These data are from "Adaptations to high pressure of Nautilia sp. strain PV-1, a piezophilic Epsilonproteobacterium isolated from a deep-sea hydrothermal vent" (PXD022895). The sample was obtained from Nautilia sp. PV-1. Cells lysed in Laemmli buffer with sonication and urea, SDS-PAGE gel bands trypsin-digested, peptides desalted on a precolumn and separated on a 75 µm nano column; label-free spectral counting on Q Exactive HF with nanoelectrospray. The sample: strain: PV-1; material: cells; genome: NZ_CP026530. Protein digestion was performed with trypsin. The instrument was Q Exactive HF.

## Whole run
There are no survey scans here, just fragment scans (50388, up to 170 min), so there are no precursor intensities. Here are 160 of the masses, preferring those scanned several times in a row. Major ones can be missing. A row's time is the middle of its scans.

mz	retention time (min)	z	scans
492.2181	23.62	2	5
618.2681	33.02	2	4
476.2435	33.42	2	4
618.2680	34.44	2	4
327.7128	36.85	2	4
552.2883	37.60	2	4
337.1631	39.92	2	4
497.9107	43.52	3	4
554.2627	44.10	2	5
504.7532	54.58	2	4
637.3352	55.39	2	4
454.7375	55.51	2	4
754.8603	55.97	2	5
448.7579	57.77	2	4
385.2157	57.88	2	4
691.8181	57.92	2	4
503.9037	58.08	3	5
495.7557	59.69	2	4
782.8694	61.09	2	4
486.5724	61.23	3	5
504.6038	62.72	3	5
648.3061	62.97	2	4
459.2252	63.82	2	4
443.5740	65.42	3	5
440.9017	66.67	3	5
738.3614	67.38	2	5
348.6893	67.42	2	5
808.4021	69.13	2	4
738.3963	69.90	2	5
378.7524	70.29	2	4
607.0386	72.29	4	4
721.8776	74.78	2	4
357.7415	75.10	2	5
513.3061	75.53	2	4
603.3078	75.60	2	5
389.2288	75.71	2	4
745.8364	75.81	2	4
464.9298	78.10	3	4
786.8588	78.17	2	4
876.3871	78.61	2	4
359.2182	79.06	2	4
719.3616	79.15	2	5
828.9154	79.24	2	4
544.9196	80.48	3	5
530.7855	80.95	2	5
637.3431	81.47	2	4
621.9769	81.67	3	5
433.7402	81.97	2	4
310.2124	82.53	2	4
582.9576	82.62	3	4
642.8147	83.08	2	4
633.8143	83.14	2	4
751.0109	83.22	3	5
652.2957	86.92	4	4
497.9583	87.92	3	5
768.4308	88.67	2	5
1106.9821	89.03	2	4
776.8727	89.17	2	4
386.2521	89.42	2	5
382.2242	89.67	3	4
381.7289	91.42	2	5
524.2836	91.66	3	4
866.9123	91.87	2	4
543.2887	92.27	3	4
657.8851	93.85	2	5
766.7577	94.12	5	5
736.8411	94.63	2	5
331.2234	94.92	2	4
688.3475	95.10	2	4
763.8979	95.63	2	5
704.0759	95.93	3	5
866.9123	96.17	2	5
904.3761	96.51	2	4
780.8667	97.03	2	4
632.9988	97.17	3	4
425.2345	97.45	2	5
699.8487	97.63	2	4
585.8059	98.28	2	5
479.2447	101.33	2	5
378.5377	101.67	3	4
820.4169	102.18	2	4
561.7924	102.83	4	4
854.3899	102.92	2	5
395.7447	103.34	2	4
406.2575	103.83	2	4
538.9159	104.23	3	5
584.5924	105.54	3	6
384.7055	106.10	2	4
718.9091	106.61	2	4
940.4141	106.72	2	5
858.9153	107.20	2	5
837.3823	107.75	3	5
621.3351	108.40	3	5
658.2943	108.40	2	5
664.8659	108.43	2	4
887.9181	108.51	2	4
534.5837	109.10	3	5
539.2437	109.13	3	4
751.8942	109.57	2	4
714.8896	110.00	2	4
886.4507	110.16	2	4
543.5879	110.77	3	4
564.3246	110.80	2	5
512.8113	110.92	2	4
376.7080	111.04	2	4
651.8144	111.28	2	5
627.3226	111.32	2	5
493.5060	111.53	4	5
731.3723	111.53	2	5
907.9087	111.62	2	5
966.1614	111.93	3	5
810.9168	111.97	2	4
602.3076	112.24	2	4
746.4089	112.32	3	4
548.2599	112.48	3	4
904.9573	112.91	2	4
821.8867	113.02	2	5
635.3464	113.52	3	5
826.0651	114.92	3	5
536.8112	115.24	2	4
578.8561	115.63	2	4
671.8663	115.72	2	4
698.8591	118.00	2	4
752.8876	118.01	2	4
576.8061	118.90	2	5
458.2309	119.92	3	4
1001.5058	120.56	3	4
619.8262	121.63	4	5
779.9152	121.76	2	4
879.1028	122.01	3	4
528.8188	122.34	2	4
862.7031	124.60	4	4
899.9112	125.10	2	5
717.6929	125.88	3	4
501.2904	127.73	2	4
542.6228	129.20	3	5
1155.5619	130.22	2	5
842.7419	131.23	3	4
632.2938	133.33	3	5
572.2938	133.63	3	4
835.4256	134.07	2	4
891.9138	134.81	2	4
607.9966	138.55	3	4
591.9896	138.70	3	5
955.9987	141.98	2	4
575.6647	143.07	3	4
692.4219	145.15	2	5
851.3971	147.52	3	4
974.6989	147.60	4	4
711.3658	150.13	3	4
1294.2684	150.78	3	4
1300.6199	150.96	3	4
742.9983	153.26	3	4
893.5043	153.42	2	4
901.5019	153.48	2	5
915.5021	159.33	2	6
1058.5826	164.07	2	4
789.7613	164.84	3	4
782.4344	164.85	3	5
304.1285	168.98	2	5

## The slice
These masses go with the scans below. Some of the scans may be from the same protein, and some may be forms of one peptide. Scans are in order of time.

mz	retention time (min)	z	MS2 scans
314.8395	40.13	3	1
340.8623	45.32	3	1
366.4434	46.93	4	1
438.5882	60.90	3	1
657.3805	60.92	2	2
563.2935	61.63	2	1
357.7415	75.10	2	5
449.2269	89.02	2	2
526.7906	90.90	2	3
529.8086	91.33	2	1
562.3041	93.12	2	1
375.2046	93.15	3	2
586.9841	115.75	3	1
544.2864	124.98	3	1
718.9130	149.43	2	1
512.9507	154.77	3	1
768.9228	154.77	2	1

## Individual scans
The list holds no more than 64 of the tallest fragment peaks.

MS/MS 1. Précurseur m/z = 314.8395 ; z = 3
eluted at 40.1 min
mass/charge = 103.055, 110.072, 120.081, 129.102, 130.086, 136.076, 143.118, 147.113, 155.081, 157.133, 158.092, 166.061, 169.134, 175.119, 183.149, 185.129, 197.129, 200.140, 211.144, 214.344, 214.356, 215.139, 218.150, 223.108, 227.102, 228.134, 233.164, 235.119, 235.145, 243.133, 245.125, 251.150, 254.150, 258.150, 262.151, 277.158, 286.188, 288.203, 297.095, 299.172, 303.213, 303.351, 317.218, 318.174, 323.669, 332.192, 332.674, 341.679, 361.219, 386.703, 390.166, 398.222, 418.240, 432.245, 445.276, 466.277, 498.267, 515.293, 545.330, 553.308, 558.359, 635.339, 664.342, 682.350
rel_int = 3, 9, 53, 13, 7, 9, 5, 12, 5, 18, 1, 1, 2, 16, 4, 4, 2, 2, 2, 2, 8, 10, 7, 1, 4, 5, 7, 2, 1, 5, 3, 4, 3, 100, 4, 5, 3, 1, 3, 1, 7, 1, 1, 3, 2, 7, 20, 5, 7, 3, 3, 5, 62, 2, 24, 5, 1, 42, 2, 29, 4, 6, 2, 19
Peptide call: FIESYKR [very high]
From: Argininosuccinate lyase (argH, B9L9W6, Nautilia profundicola)
Matched peaks: y1 (175.119), y2 (303.213), y3 (466.277), y4 (553.308), y4²⁺ (277.158), y5 (682.350), y5²⁺ (341.679), y6²⁺ (398.222), y1-NH3 (158.092), y2-NH3 (286.188), y5-H2O (664.342), y5-H2O²⁺ (332.674), a2 (233.164), immonium F (120.081), immonium Y (136.076)

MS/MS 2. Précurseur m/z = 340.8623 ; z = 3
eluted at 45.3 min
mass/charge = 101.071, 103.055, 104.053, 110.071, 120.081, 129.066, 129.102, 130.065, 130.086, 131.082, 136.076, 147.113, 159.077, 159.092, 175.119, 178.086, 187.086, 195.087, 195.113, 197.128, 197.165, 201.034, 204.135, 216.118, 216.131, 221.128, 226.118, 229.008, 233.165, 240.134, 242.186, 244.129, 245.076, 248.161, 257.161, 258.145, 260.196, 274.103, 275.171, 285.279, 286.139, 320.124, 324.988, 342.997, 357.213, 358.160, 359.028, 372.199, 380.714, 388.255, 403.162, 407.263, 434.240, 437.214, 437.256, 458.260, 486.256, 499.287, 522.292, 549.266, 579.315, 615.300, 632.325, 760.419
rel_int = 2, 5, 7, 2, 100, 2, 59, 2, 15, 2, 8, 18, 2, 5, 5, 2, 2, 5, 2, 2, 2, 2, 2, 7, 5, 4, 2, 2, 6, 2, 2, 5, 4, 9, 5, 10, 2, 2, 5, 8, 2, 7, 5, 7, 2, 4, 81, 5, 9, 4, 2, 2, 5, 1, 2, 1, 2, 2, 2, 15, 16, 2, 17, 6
Peptide call: FLKDEIQK [very high]
From: Periplasmic protein (NAMH_0041, B9L775, Nautilia profundicola)
Matched peaks: y1 (147.113), y2 (275.171), y3 (388.255), y5 (632.325), y6 (760.419), y6²⁺ (380.714), y7²⁺ (437.256), y1-H2O (129.102), y1-NH3 (130.086), y2-H2O (257.161), y2-NH3 (258.145), y4-H2O (499.287), y5-NH3 (615.300), y6-NH3²⁺ (372.199), b4-NH3²⁺ (244.129), a2 (233.165), int(LKD) (357.213), int(DEI) (358.160), int(LKDE) (486.256), immonium Q (101.071), immonium F (120.081)

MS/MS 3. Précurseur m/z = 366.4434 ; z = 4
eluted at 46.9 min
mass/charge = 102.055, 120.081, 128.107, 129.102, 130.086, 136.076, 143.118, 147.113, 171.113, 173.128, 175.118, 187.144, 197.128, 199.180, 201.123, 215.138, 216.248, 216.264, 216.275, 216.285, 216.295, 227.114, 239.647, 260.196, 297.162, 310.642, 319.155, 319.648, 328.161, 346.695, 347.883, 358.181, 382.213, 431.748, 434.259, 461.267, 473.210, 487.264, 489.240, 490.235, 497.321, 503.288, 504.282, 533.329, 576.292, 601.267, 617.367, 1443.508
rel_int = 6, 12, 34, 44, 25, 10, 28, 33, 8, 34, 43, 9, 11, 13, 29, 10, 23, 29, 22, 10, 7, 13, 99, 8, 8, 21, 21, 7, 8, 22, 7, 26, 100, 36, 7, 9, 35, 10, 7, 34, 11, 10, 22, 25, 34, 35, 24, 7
Peptide call: SRNDQVAVDFRR [very high]
From: Argininosuccinate lyase (argH, B9L9W6, Nautilia profundicola)
Matched peaks: y1 (175.118), y3²⁺ (239.647), y4²⁺ (297.162), y5²⁺ (346.695), y6²⁺ (382.213), y7²⁺ (431.748), b3 (358.181), b4 (473.210), b5 (601.267), y4-NH3 (576.292), y8-NH3²⁺ (487.264), b2-NH3 (227.114), int(VA-CO) (143.118), int(VA) (171.113), immonium F (120.081)

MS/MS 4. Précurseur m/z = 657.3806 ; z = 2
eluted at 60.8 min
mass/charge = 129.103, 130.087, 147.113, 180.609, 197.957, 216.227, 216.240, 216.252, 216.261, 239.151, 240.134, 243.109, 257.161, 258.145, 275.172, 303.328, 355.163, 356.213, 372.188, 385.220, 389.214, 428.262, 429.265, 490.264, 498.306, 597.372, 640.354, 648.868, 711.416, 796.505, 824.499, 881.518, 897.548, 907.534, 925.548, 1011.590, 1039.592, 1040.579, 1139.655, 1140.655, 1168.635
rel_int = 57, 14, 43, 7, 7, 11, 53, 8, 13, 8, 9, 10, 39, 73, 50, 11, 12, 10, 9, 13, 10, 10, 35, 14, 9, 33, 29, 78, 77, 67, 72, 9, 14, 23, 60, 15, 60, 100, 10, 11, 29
Peptide call: RVEIVNITNKQ [very high]
From: Major outer membrane protein (NAMH_1356, B9L5W1, Nautilia profundicola)
Matched peaks: y2 (275.172), y3 (389.214), y4 (490.264), b3 (385.220), b4 (498.306), b5 (597.372), b6 (711.416), b6²⁺ (356.213), b7 (824.499), b8 (925.548), b9 (1039.592), y2-H2O (257.161), y2-NH3 (258.145), y3-NH3 (372.188), y9-H2O (1040.579), y10-H2O (1139.655), b2-NH3 (239.151), b8-H2O (907.534), a7 (796.505), a8 (897.548), a9 (1011.590), parent-NH3²⁺ (648.868), y10-H2O isotope (1140.655)

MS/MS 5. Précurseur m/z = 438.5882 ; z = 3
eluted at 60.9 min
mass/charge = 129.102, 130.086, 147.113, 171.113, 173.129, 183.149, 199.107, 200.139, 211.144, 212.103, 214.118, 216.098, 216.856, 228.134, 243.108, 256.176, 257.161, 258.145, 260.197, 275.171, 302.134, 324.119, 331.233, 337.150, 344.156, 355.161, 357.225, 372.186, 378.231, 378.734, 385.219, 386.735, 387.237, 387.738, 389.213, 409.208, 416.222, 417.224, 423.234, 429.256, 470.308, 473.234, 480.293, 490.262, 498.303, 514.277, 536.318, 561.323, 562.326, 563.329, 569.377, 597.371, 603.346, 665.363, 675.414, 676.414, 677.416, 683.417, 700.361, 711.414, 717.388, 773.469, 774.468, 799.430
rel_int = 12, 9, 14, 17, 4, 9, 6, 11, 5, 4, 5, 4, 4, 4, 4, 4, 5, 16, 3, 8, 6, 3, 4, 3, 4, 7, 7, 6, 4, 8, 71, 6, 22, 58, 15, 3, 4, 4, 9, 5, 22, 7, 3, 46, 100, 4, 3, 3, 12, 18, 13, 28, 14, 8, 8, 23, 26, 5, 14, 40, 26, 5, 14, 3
The same neutral mass as scan 4, in a different charge state and at about the same time. Recurring here: that scan's b3, b4, b5, b6, y2, y3 and y4.
Peptide call: RVEIVNITNKQ [very high]
From: Major outer membrane protein (NAMH_1356, B9L5W1, Nautilia profundicola)
Matched peaks: y2 (275.171), y3 (389.213), y4 (490.262), y5 (603.346), y6 (717.388), b2 (256.176), b3 (385.219), b4 (498.303), b5 (597.371), b6 (711.414), y2-H2O (257.161), y2-NH3 (258.145), y3-NH3 (372.186), y4-NH3 (473.234), y6-NH3 (700.361), y7-NH3 (799.430), b4-H2O (480.293), a3 (357.225), a4 (470.308), a5 (569.377), a6 (683.417), int(NI-CO) (200.139), int(VN) (214.118), int(TN) (216.098), int(NI) (228.134)

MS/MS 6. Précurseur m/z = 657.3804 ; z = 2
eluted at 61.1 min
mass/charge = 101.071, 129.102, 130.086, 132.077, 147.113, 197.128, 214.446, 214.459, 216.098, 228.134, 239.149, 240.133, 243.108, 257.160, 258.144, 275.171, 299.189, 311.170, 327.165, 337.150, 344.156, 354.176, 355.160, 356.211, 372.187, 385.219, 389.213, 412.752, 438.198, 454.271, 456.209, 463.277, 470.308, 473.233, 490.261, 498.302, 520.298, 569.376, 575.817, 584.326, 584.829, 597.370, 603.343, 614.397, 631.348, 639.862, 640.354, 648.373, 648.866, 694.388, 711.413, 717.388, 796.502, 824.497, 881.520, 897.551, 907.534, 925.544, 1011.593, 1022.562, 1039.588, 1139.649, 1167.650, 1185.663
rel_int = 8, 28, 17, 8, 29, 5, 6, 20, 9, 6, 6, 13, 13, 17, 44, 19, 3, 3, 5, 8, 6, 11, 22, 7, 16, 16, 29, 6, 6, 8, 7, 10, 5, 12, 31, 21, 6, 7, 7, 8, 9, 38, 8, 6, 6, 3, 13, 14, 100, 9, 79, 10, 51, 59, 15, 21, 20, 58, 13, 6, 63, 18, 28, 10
Same precursor as scan 4 and at about the same time. The peaks in common include scan 4's b6, b6²⁺, b7, b8, b9, y2, y3 and y4.
Peptide call: RVEIVNITNKQ [very high]
From: Major outer membrane protein (NAMH_1356, B9L5W1, Nautilia profundicola)
Matched peaks: y2 (275.171), y3 (389.213), y4 (490.261), y5 (603.343), y6 (717.388), b3 (385.219), b4 (498.302), b5 (597.370), b5²⁺ (299.189), b6 (711.413), b6²⁺ (356.211), b7 (824.497), b7²⁺ (412.752), b8 (925.544), b8²⁺ (463.277), b9 (1039.588), b9²⁺ (520.298), y2-H2O (257.160), y2-NH3 (258.144), y3-NH3 (372.187), y4-NH3 (473.233), y10-H2O (1139.649), b2-NH3 (239.149), b6-NH3 (694.388), b8-H2O (907.534), b8-H2O²⁺ (454.271), b9-NH3 (1022.562), a4 (470.308), a5 (569.376), a7 (796.502), a8 (897.551), a9 (1011.593), parent-H2O²⁺ (648.373), parent-NH3²⁺ (648.866), int(TN) (216.098), int(NI) (228.134), immonium Q (101.071)

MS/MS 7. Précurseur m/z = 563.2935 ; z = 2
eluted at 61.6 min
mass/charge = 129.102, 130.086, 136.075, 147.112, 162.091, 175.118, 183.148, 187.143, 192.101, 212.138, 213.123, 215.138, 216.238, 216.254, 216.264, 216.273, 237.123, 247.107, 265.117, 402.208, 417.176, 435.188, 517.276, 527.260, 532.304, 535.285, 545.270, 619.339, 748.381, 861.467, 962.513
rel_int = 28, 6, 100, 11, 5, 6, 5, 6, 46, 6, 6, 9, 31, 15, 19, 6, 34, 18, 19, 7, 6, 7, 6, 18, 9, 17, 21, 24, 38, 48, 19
Peptide call: YTLESANSLK [very high]
From: Periplasmic protein (NAMH_0041, B9L775, Nautilia profundicola)
Matched peaks: y1 (147.112), y5 (532.304), y6 (619.339), y7 (748.381), y8 (861.467), y9 (962.513), b2 (265.117), y1-H2O (129.102), y1-NH3 (130.086), b2-H2O (247.107), a2 (237.123), int(TL-CO) (187.143), int(TL) (215.138), immonium Y (136.075)

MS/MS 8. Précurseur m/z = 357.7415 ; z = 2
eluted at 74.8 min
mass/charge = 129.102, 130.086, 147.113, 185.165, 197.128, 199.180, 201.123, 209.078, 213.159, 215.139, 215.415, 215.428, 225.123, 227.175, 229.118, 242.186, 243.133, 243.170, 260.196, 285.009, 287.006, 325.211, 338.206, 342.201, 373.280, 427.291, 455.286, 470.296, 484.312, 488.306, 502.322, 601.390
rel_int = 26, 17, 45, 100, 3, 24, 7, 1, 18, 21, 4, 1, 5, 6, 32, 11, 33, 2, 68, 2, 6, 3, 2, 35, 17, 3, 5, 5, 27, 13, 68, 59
Peptide call: unassigned

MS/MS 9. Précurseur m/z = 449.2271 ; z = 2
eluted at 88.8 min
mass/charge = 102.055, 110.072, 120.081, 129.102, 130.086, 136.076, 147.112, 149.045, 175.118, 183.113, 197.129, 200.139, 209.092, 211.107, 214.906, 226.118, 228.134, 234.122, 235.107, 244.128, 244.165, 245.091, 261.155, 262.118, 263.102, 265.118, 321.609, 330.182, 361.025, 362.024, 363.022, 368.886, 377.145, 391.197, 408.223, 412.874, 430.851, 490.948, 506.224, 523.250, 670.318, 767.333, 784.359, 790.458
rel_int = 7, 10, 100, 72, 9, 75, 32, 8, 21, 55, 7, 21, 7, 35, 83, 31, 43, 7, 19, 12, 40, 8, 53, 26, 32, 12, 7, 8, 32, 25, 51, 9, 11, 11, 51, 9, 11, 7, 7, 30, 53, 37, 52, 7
Peptide call: LNFDFNK [very high]
From: Major outer membrane protein (NAMH_1356, B9L5W1, Nautilia profundicola)
Matched peaks: y1 (147.112), y2 (261.155), y3 (408.223), y4 (523.250), y5 (670.318), y6 (784.359), b2 (228.134), y1-H2O (129.102), y1-NH3 (130.086), y2-NH3 (244.128), y3-NH3 (391.197), y4-NH3 (506.224), y6-NH3 (767.333), b2-NH3 (211.107), a2 (200.139), int(NF-CO) (234.122), int(FD-CO) (235.107), int(NF) (262.118), int(FD) (263.102), int(NFD) (377.145), immonium F (120.081)

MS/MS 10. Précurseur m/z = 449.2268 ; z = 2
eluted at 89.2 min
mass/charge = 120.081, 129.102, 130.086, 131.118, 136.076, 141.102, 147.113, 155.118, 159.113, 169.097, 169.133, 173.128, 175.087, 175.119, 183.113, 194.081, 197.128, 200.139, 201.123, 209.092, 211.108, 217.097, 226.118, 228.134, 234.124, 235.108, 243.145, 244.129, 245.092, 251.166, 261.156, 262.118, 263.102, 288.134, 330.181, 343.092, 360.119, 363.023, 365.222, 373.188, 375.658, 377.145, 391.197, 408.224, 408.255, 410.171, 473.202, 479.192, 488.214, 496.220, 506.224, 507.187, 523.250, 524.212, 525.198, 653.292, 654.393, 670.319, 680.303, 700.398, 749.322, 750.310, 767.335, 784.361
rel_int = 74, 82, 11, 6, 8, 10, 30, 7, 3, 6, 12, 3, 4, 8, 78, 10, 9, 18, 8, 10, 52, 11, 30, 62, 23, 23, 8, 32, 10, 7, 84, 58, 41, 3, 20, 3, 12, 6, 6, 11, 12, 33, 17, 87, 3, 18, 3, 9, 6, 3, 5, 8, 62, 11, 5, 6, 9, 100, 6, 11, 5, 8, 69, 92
Same precursor as scan 9 and at about the same time. Shared peaks include that scan's b2, y1, y2, y3, y4, y5 and y6.
Peptide call: LNFDFNK [very high]
From: Major outer membrane protein (NAMH_1356, B9L5W1, Nautilia profundicola)
Matched peaks: y1 (147.113), y2 (261.156), y3 (408.224), y4 (523.250), y5 (670.319), y6 (784.361), b2 (228.134), y1-H2O (129.102), y1-NH3 (130.086), y2-H2O (243.145), y2-NH3 (244.129), y3-NH3 (391.197), y4-NH3 (506.224), y5-NH3 (653.292), y6-NH3 (767.335), b2-NH3 (211.108), b4-NH3 (473.202), a2 (200.139), int(NF-CO) (234.124), int(FD-CO) (235.108), int(NF) (262.118), int(FD) (263.102), int(NFD) (377.145), int(FDF) (410.171), int(NFDF) (524.212), immonium F (120.081)

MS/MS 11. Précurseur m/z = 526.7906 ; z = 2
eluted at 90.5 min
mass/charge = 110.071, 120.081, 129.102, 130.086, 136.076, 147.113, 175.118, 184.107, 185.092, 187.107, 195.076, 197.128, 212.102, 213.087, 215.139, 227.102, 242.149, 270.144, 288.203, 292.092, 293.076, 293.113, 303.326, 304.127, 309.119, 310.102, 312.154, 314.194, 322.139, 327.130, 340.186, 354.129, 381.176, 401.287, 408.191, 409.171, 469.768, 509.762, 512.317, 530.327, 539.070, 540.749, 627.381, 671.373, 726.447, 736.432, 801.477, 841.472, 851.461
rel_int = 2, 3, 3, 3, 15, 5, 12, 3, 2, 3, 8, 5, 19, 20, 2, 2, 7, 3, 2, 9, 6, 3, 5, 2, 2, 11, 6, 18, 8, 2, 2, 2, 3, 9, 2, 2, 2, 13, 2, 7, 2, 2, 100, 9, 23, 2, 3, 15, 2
Peptide call: NPDVPELIR [very high]
From: Argininosuccinate lyase (argH, B9L9W6, Nautilia profundicola)
Matched peaks: y1 (175.118), y2 (288.203), y3 (401.287), y4 (530.327), y5 (627.381), y5²⁺ (314.194), y6 (726.447), y7 (841.472), y8²⁺ (469.768), b2 (212.102), b3 (327.130), y4-H2O (512.317), b2-NH3 (195.076), b3-H2O (309.119), b3-NH3 (310.102), b4-H2O (408.191), b4-NH3 (409.171), a2 (184.107), int(PD-CO) (185.092), int(VP) (197.128), int(PD) (213.087), int(PE) (227.102), int(PDV) (312.154), int(PEL) (340.186)

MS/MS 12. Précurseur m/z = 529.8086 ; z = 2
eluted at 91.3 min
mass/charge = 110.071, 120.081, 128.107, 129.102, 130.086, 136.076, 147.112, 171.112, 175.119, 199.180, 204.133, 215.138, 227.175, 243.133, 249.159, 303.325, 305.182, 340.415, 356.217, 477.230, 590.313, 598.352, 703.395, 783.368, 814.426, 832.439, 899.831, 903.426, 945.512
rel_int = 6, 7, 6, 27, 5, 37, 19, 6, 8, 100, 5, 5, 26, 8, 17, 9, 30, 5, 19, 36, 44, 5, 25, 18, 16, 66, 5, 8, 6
Peptide call: LIELIGDTGK [very high]
From: Argininosuccinate lyase (argH, B9L9W6, Nautilia profundicola)
Matched peaks: y1 (147.112), y2 (204.133), y3 (305.182), y5 (477.230), y6 (590.313), y7 (703.395), y8 (832.439), b2 (227.175), b3 (356.217), y1-H2O (129.102), y1-NH3 (130.086), y8-H2O (814.426), a2 (199.180), int(IG) (171.112), int(IE-CO) (215.138), int(IE) (243.133)

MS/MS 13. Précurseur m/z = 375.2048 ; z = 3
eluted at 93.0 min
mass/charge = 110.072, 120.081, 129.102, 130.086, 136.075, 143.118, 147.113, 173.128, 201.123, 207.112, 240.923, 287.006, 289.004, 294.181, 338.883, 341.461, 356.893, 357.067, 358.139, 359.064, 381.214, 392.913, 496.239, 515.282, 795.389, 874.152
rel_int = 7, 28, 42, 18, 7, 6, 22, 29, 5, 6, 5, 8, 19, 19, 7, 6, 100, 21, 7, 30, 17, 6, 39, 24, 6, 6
Peptide call: SLKDALDSFK [very high]
From: Type II secretion system core protein G (gspG, B9L748, Nautilia profundicola)
Matched peaks: y1 (147.113), y2 (294.181), y3 (381.214), y4 (496.239), y7 (795.389), b2 (201.123), b5 (515.282), y1-H2O (129.102), y1-NH3 (130.086), a2 (173.128), immonium F (120.081)

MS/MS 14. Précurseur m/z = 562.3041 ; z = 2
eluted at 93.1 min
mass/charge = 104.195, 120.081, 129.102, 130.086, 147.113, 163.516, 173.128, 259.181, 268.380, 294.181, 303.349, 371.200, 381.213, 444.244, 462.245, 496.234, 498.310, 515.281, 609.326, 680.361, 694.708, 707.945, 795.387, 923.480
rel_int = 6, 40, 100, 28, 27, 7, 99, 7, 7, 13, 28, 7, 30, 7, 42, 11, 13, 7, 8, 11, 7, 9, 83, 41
Same neutral mass as scan 13, at another charge and at about the same time. The peaks in common include that scan's b5, y1, y2, y3 and y7.
Peptide call: SLKDALDSFK [very high]
From: Type II secretion system core protein G (gspG, B9L748, Nautilia profundicola)
Matched peaks: y1 (147.113), y2 (294.181), y3 (381.213), y5 (609.326), y6 (680.361), y7 (795.387), y8 (923.480), y8²⁺ (462.245), b4 (444.244), b5 (515.281), y1-H2O (129.102), y1-NH3 (130.086), a2 (173.128), immonium F (120.081)

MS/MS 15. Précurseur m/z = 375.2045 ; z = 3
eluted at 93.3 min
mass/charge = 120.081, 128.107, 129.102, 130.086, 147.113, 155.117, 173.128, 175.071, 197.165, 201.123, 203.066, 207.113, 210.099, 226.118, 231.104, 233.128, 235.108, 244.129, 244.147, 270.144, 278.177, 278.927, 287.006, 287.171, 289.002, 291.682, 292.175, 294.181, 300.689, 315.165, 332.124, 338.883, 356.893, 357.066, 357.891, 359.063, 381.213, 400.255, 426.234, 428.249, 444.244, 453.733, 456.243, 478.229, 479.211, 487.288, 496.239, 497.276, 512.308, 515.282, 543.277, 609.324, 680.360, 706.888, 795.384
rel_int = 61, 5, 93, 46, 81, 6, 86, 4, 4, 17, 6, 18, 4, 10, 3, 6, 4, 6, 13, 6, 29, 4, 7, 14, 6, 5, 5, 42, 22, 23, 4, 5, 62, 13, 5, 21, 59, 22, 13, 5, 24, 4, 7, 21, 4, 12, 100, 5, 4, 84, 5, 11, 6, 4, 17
The same precursor as scan 13 and at about the same time. The peaks in common include that scan's b2, b5, y1, y2, y3, y4 and y7.
Peptide call: SLKDALDSFK [very high]
From: Type II secretion system core protein G (gspG, B9L748, Nautilia profundicola)
Matched peaks: y1 (147.113), y2 (294.181), y3 (381.213), y4 (496.239), y5 (609.324), y6 (680.360), y7 (795.384), b2 (201.123), b4 (444.244), b5 (515.282), y1-H2O (129.102), y1-NH3 (130.086), y4-H2O (478.229), y4-NH3 (479.211), y8-NH3²⁺ (453.733), b4-H2O (426.234), b5-H2O (497.276), a2 (173.128), a5 (487.288), int(DS-CO) (175.071), int(DS) (203.066), int(SF-CO) (207.113), int(SF) (235.108), int(KD) (244.129), int(KDA) (315.165), int(LKDA) (428.249), immonium F (120.081)

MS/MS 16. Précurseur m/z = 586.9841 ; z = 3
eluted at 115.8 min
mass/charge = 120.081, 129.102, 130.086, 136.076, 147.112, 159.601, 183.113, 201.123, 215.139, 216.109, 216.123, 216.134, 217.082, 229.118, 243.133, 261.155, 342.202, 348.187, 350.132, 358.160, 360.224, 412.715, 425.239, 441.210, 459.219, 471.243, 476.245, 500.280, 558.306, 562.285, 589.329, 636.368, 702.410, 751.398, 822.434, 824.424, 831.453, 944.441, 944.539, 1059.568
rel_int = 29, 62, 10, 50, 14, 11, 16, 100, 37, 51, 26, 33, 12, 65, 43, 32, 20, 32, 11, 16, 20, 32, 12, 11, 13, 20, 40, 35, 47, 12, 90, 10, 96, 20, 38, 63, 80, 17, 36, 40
Peptide call: KGHLTATDLADYLVNK [high]
From: Argininosuccinate lyase (argH, B9L9W6, Nautilia profundicola)
Matched peaks: y1 (147.112), y2 (261.155), y3 (360.224), y5 (636.368), y6 (751.398), y7 (822.434), b8 (824.424), b8²⁺ (412.715), b11²⁺ (562.285), y1-H2O (129.102), y1-NH3 (130.086), int(ADY) (350.132), immonium Y (136.076)

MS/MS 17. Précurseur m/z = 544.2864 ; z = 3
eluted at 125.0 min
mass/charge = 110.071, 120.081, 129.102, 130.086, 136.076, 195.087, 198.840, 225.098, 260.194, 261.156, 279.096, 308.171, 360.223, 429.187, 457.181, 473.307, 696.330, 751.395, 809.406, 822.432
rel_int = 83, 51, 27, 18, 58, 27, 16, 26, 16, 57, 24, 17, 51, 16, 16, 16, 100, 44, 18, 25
Relative to scan 16, this peptide measures about 128.09 Da lighter. Shared peaks include scan 16's y2, y3, y6 and y7. Shifted by that mass: that scan's b8 to 696.330 (b7 here).
Peptide call: GHLTATDLADYLVNK [very high]
From: Argininosuccinate lyase (argH, B9L9W6, Nautilia profundicola)
Matched peaks: y2 (261.156), y3 (360.223), y4 (473.307), y6 (751.395), y7 (822.432), b2 (195.087), b3 (308.171), b7 (696.330), b8 (809.406), y1-H2O (129.102), y1-NH3 (130.086), int(DY) (279.096), immonium H (110.071), immonium Y (136.076)

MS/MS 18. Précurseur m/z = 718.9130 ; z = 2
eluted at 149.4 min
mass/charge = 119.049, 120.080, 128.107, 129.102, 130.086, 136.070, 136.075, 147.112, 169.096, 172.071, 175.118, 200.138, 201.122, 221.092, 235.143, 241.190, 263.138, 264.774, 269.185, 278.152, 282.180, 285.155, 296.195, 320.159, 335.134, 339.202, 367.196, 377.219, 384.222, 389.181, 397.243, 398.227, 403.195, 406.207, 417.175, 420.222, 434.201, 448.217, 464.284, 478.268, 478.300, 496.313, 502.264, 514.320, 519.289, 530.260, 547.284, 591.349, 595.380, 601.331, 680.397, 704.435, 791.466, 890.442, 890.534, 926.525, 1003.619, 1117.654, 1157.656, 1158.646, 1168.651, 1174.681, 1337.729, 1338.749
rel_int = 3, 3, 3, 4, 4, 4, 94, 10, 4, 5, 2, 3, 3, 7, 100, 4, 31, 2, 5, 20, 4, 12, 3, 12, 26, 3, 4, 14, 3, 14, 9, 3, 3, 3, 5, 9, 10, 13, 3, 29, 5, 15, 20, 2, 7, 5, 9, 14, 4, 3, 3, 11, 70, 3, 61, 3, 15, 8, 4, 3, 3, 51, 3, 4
Peptide call: VYGNLVALLTVM[+15.9949]K [very high]
From: Argininosuccinate lyase (argH, B9L9W6, Nautilia profundicola)
Matched peaks: y1 (147.112), y7 (791.466), y8 (890.534), y9 (1003.619), y10 (1117.654), y11 (1174.681), b2 (263.138), b3 (320.159), b4 (434.201), b5 (547.284), y1-H2O (129.102), y1-NH3 (130.086), y11-NH3 (1157.656), b4-NH3 (417.175), b5-NH3 (530.260), b9-NH3 (926.525), a2 (235.143), a4 (406.207), a5 (519.289), int(GN) (172.071), int(TV) (201.122), int(YG) (221.092), int(GNL) (285.155), int(YGN) (335.134), int(GNLV) (384.222), int(YGNL) (448.217), immonium Y (136.075)

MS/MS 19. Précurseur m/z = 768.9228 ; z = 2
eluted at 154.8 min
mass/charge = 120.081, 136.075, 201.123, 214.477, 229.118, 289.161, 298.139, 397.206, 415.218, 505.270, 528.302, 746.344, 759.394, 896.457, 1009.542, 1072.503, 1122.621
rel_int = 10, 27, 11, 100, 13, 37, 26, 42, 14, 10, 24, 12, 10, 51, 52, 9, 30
Peptide call: DLSVILHEILDNR [very high]
From: Msha biogenesis protein mshg (NAMH_1369, B9L5X4, Nautilia profundicola)
Matched peaks: y2 (289.161), y6 (759.394), y7 (896.457), y8 (1009.542), y8²⁺ (505.270), y9 (1122.621), b2 (229.118), b4 (415.218), b5 (528.302), b3-H2O (298.139), b4-H2O (397.206), a2 (201.123)

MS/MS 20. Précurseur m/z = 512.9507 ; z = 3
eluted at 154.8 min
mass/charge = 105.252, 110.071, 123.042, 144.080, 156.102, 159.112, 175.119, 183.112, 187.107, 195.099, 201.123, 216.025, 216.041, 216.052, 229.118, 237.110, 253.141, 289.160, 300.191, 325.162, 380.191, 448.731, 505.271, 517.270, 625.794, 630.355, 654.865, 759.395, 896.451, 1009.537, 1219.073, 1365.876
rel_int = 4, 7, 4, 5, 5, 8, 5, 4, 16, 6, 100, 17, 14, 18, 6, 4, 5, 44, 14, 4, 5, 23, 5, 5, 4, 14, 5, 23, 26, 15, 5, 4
The same neutral mass as scan 19, in a different charge state and at about the same time. Shared peaks include that scan's b2, y2, y6, y7, y8 and y8²⁺.
Peptide call: DLSVILHEILDNR [very high]
From: Msha biogenesis protein mshg (NAMH_1369, B9L5X4, Nautilia profundicola)
Matched peaks: y1 (175.119), y2 (289.160), y4 (517.270), y5 (630.355), y6 (759.395), y7 (896.451), y7²⁺ (448.731), y8 (1009.537), y8²⁺ (505.271), y11²⁺ (654.865), b2 (229.118), a2 (201.123), int(SV-CO) (159.112), int(SV) (187.107), int(LSV) (300.191), int(LHE) (380.191), immonium H (110.071)

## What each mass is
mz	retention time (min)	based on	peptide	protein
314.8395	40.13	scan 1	FIESYKR	argH
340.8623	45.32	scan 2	FLKDEIQK	Periplasmic protein (B9L775)
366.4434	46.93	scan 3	SRNDQVAVDFRR	argH
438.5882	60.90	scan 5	RVEIVNITNKQ	Major outer membrane protein (B9L5W1)
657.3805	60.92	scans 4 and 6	RVEIVNITNKQ	Major outer membrane protein (B9L5W1)
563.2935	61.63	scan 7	YTLESANSLK	Periplasmic protein (B9L775)
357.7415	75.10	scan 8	unassigned	-
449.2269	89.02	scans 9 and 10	LNFDFNK	Major outer membrane protein (B9L5W1)
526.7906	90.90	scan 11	NPDVPELIR	argH
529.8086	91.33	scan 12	LIELIGDTGK	argH
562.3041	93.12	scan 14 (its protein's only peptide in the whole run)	SLKDALDSFK	gspG (rests on one peptide)
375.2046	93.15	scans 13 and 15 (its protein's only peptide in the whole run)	SLKDALDSFK	gspG (rests on one peptide)
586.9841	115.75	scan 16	KGHLTATDLADYLVNK	argH
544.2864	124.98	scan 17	GHLTATDLADYLVNK	argH
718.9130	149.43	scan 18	VYGNLVALLTVM[+15.9949]K	argH
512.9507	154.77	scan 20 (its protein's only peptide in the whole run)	DLSVILHEILDNR	Msha biogenesis protein mshg (B9L5X4) (rests on one peptide)
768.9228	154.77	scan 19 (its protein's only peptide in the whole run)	DLSVILHEILDNR	Msha biogenesis protein mshg (B9L5X4) (rests on one peptide)

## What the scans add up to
- Scans 1, 3, 11, 12, 16, 17 and 18: 7 peptides of Argininosuccinate lyase (argH, B9L9W6, Nautilia profundicola). These scans cover residues 91-100, 107-118, 182-188, 284-292, 298-310 and 361-376 of its 458 residues.
- Scans 2 and 7: 2 peptides of Periplasmic protein (NAMH_0041, B9L775, Nautilia profundicola). These scans cover residues 25-34 and 67-74 of its 251 residues.
- Scans 4, 5, 6, 9 and 10: 2 peptides of Major outer membrane protein (NAMH_1356, B9L5W1, Nautilia profundicola). These scans cover residues 101-107 and 199-209 of its 209 residues.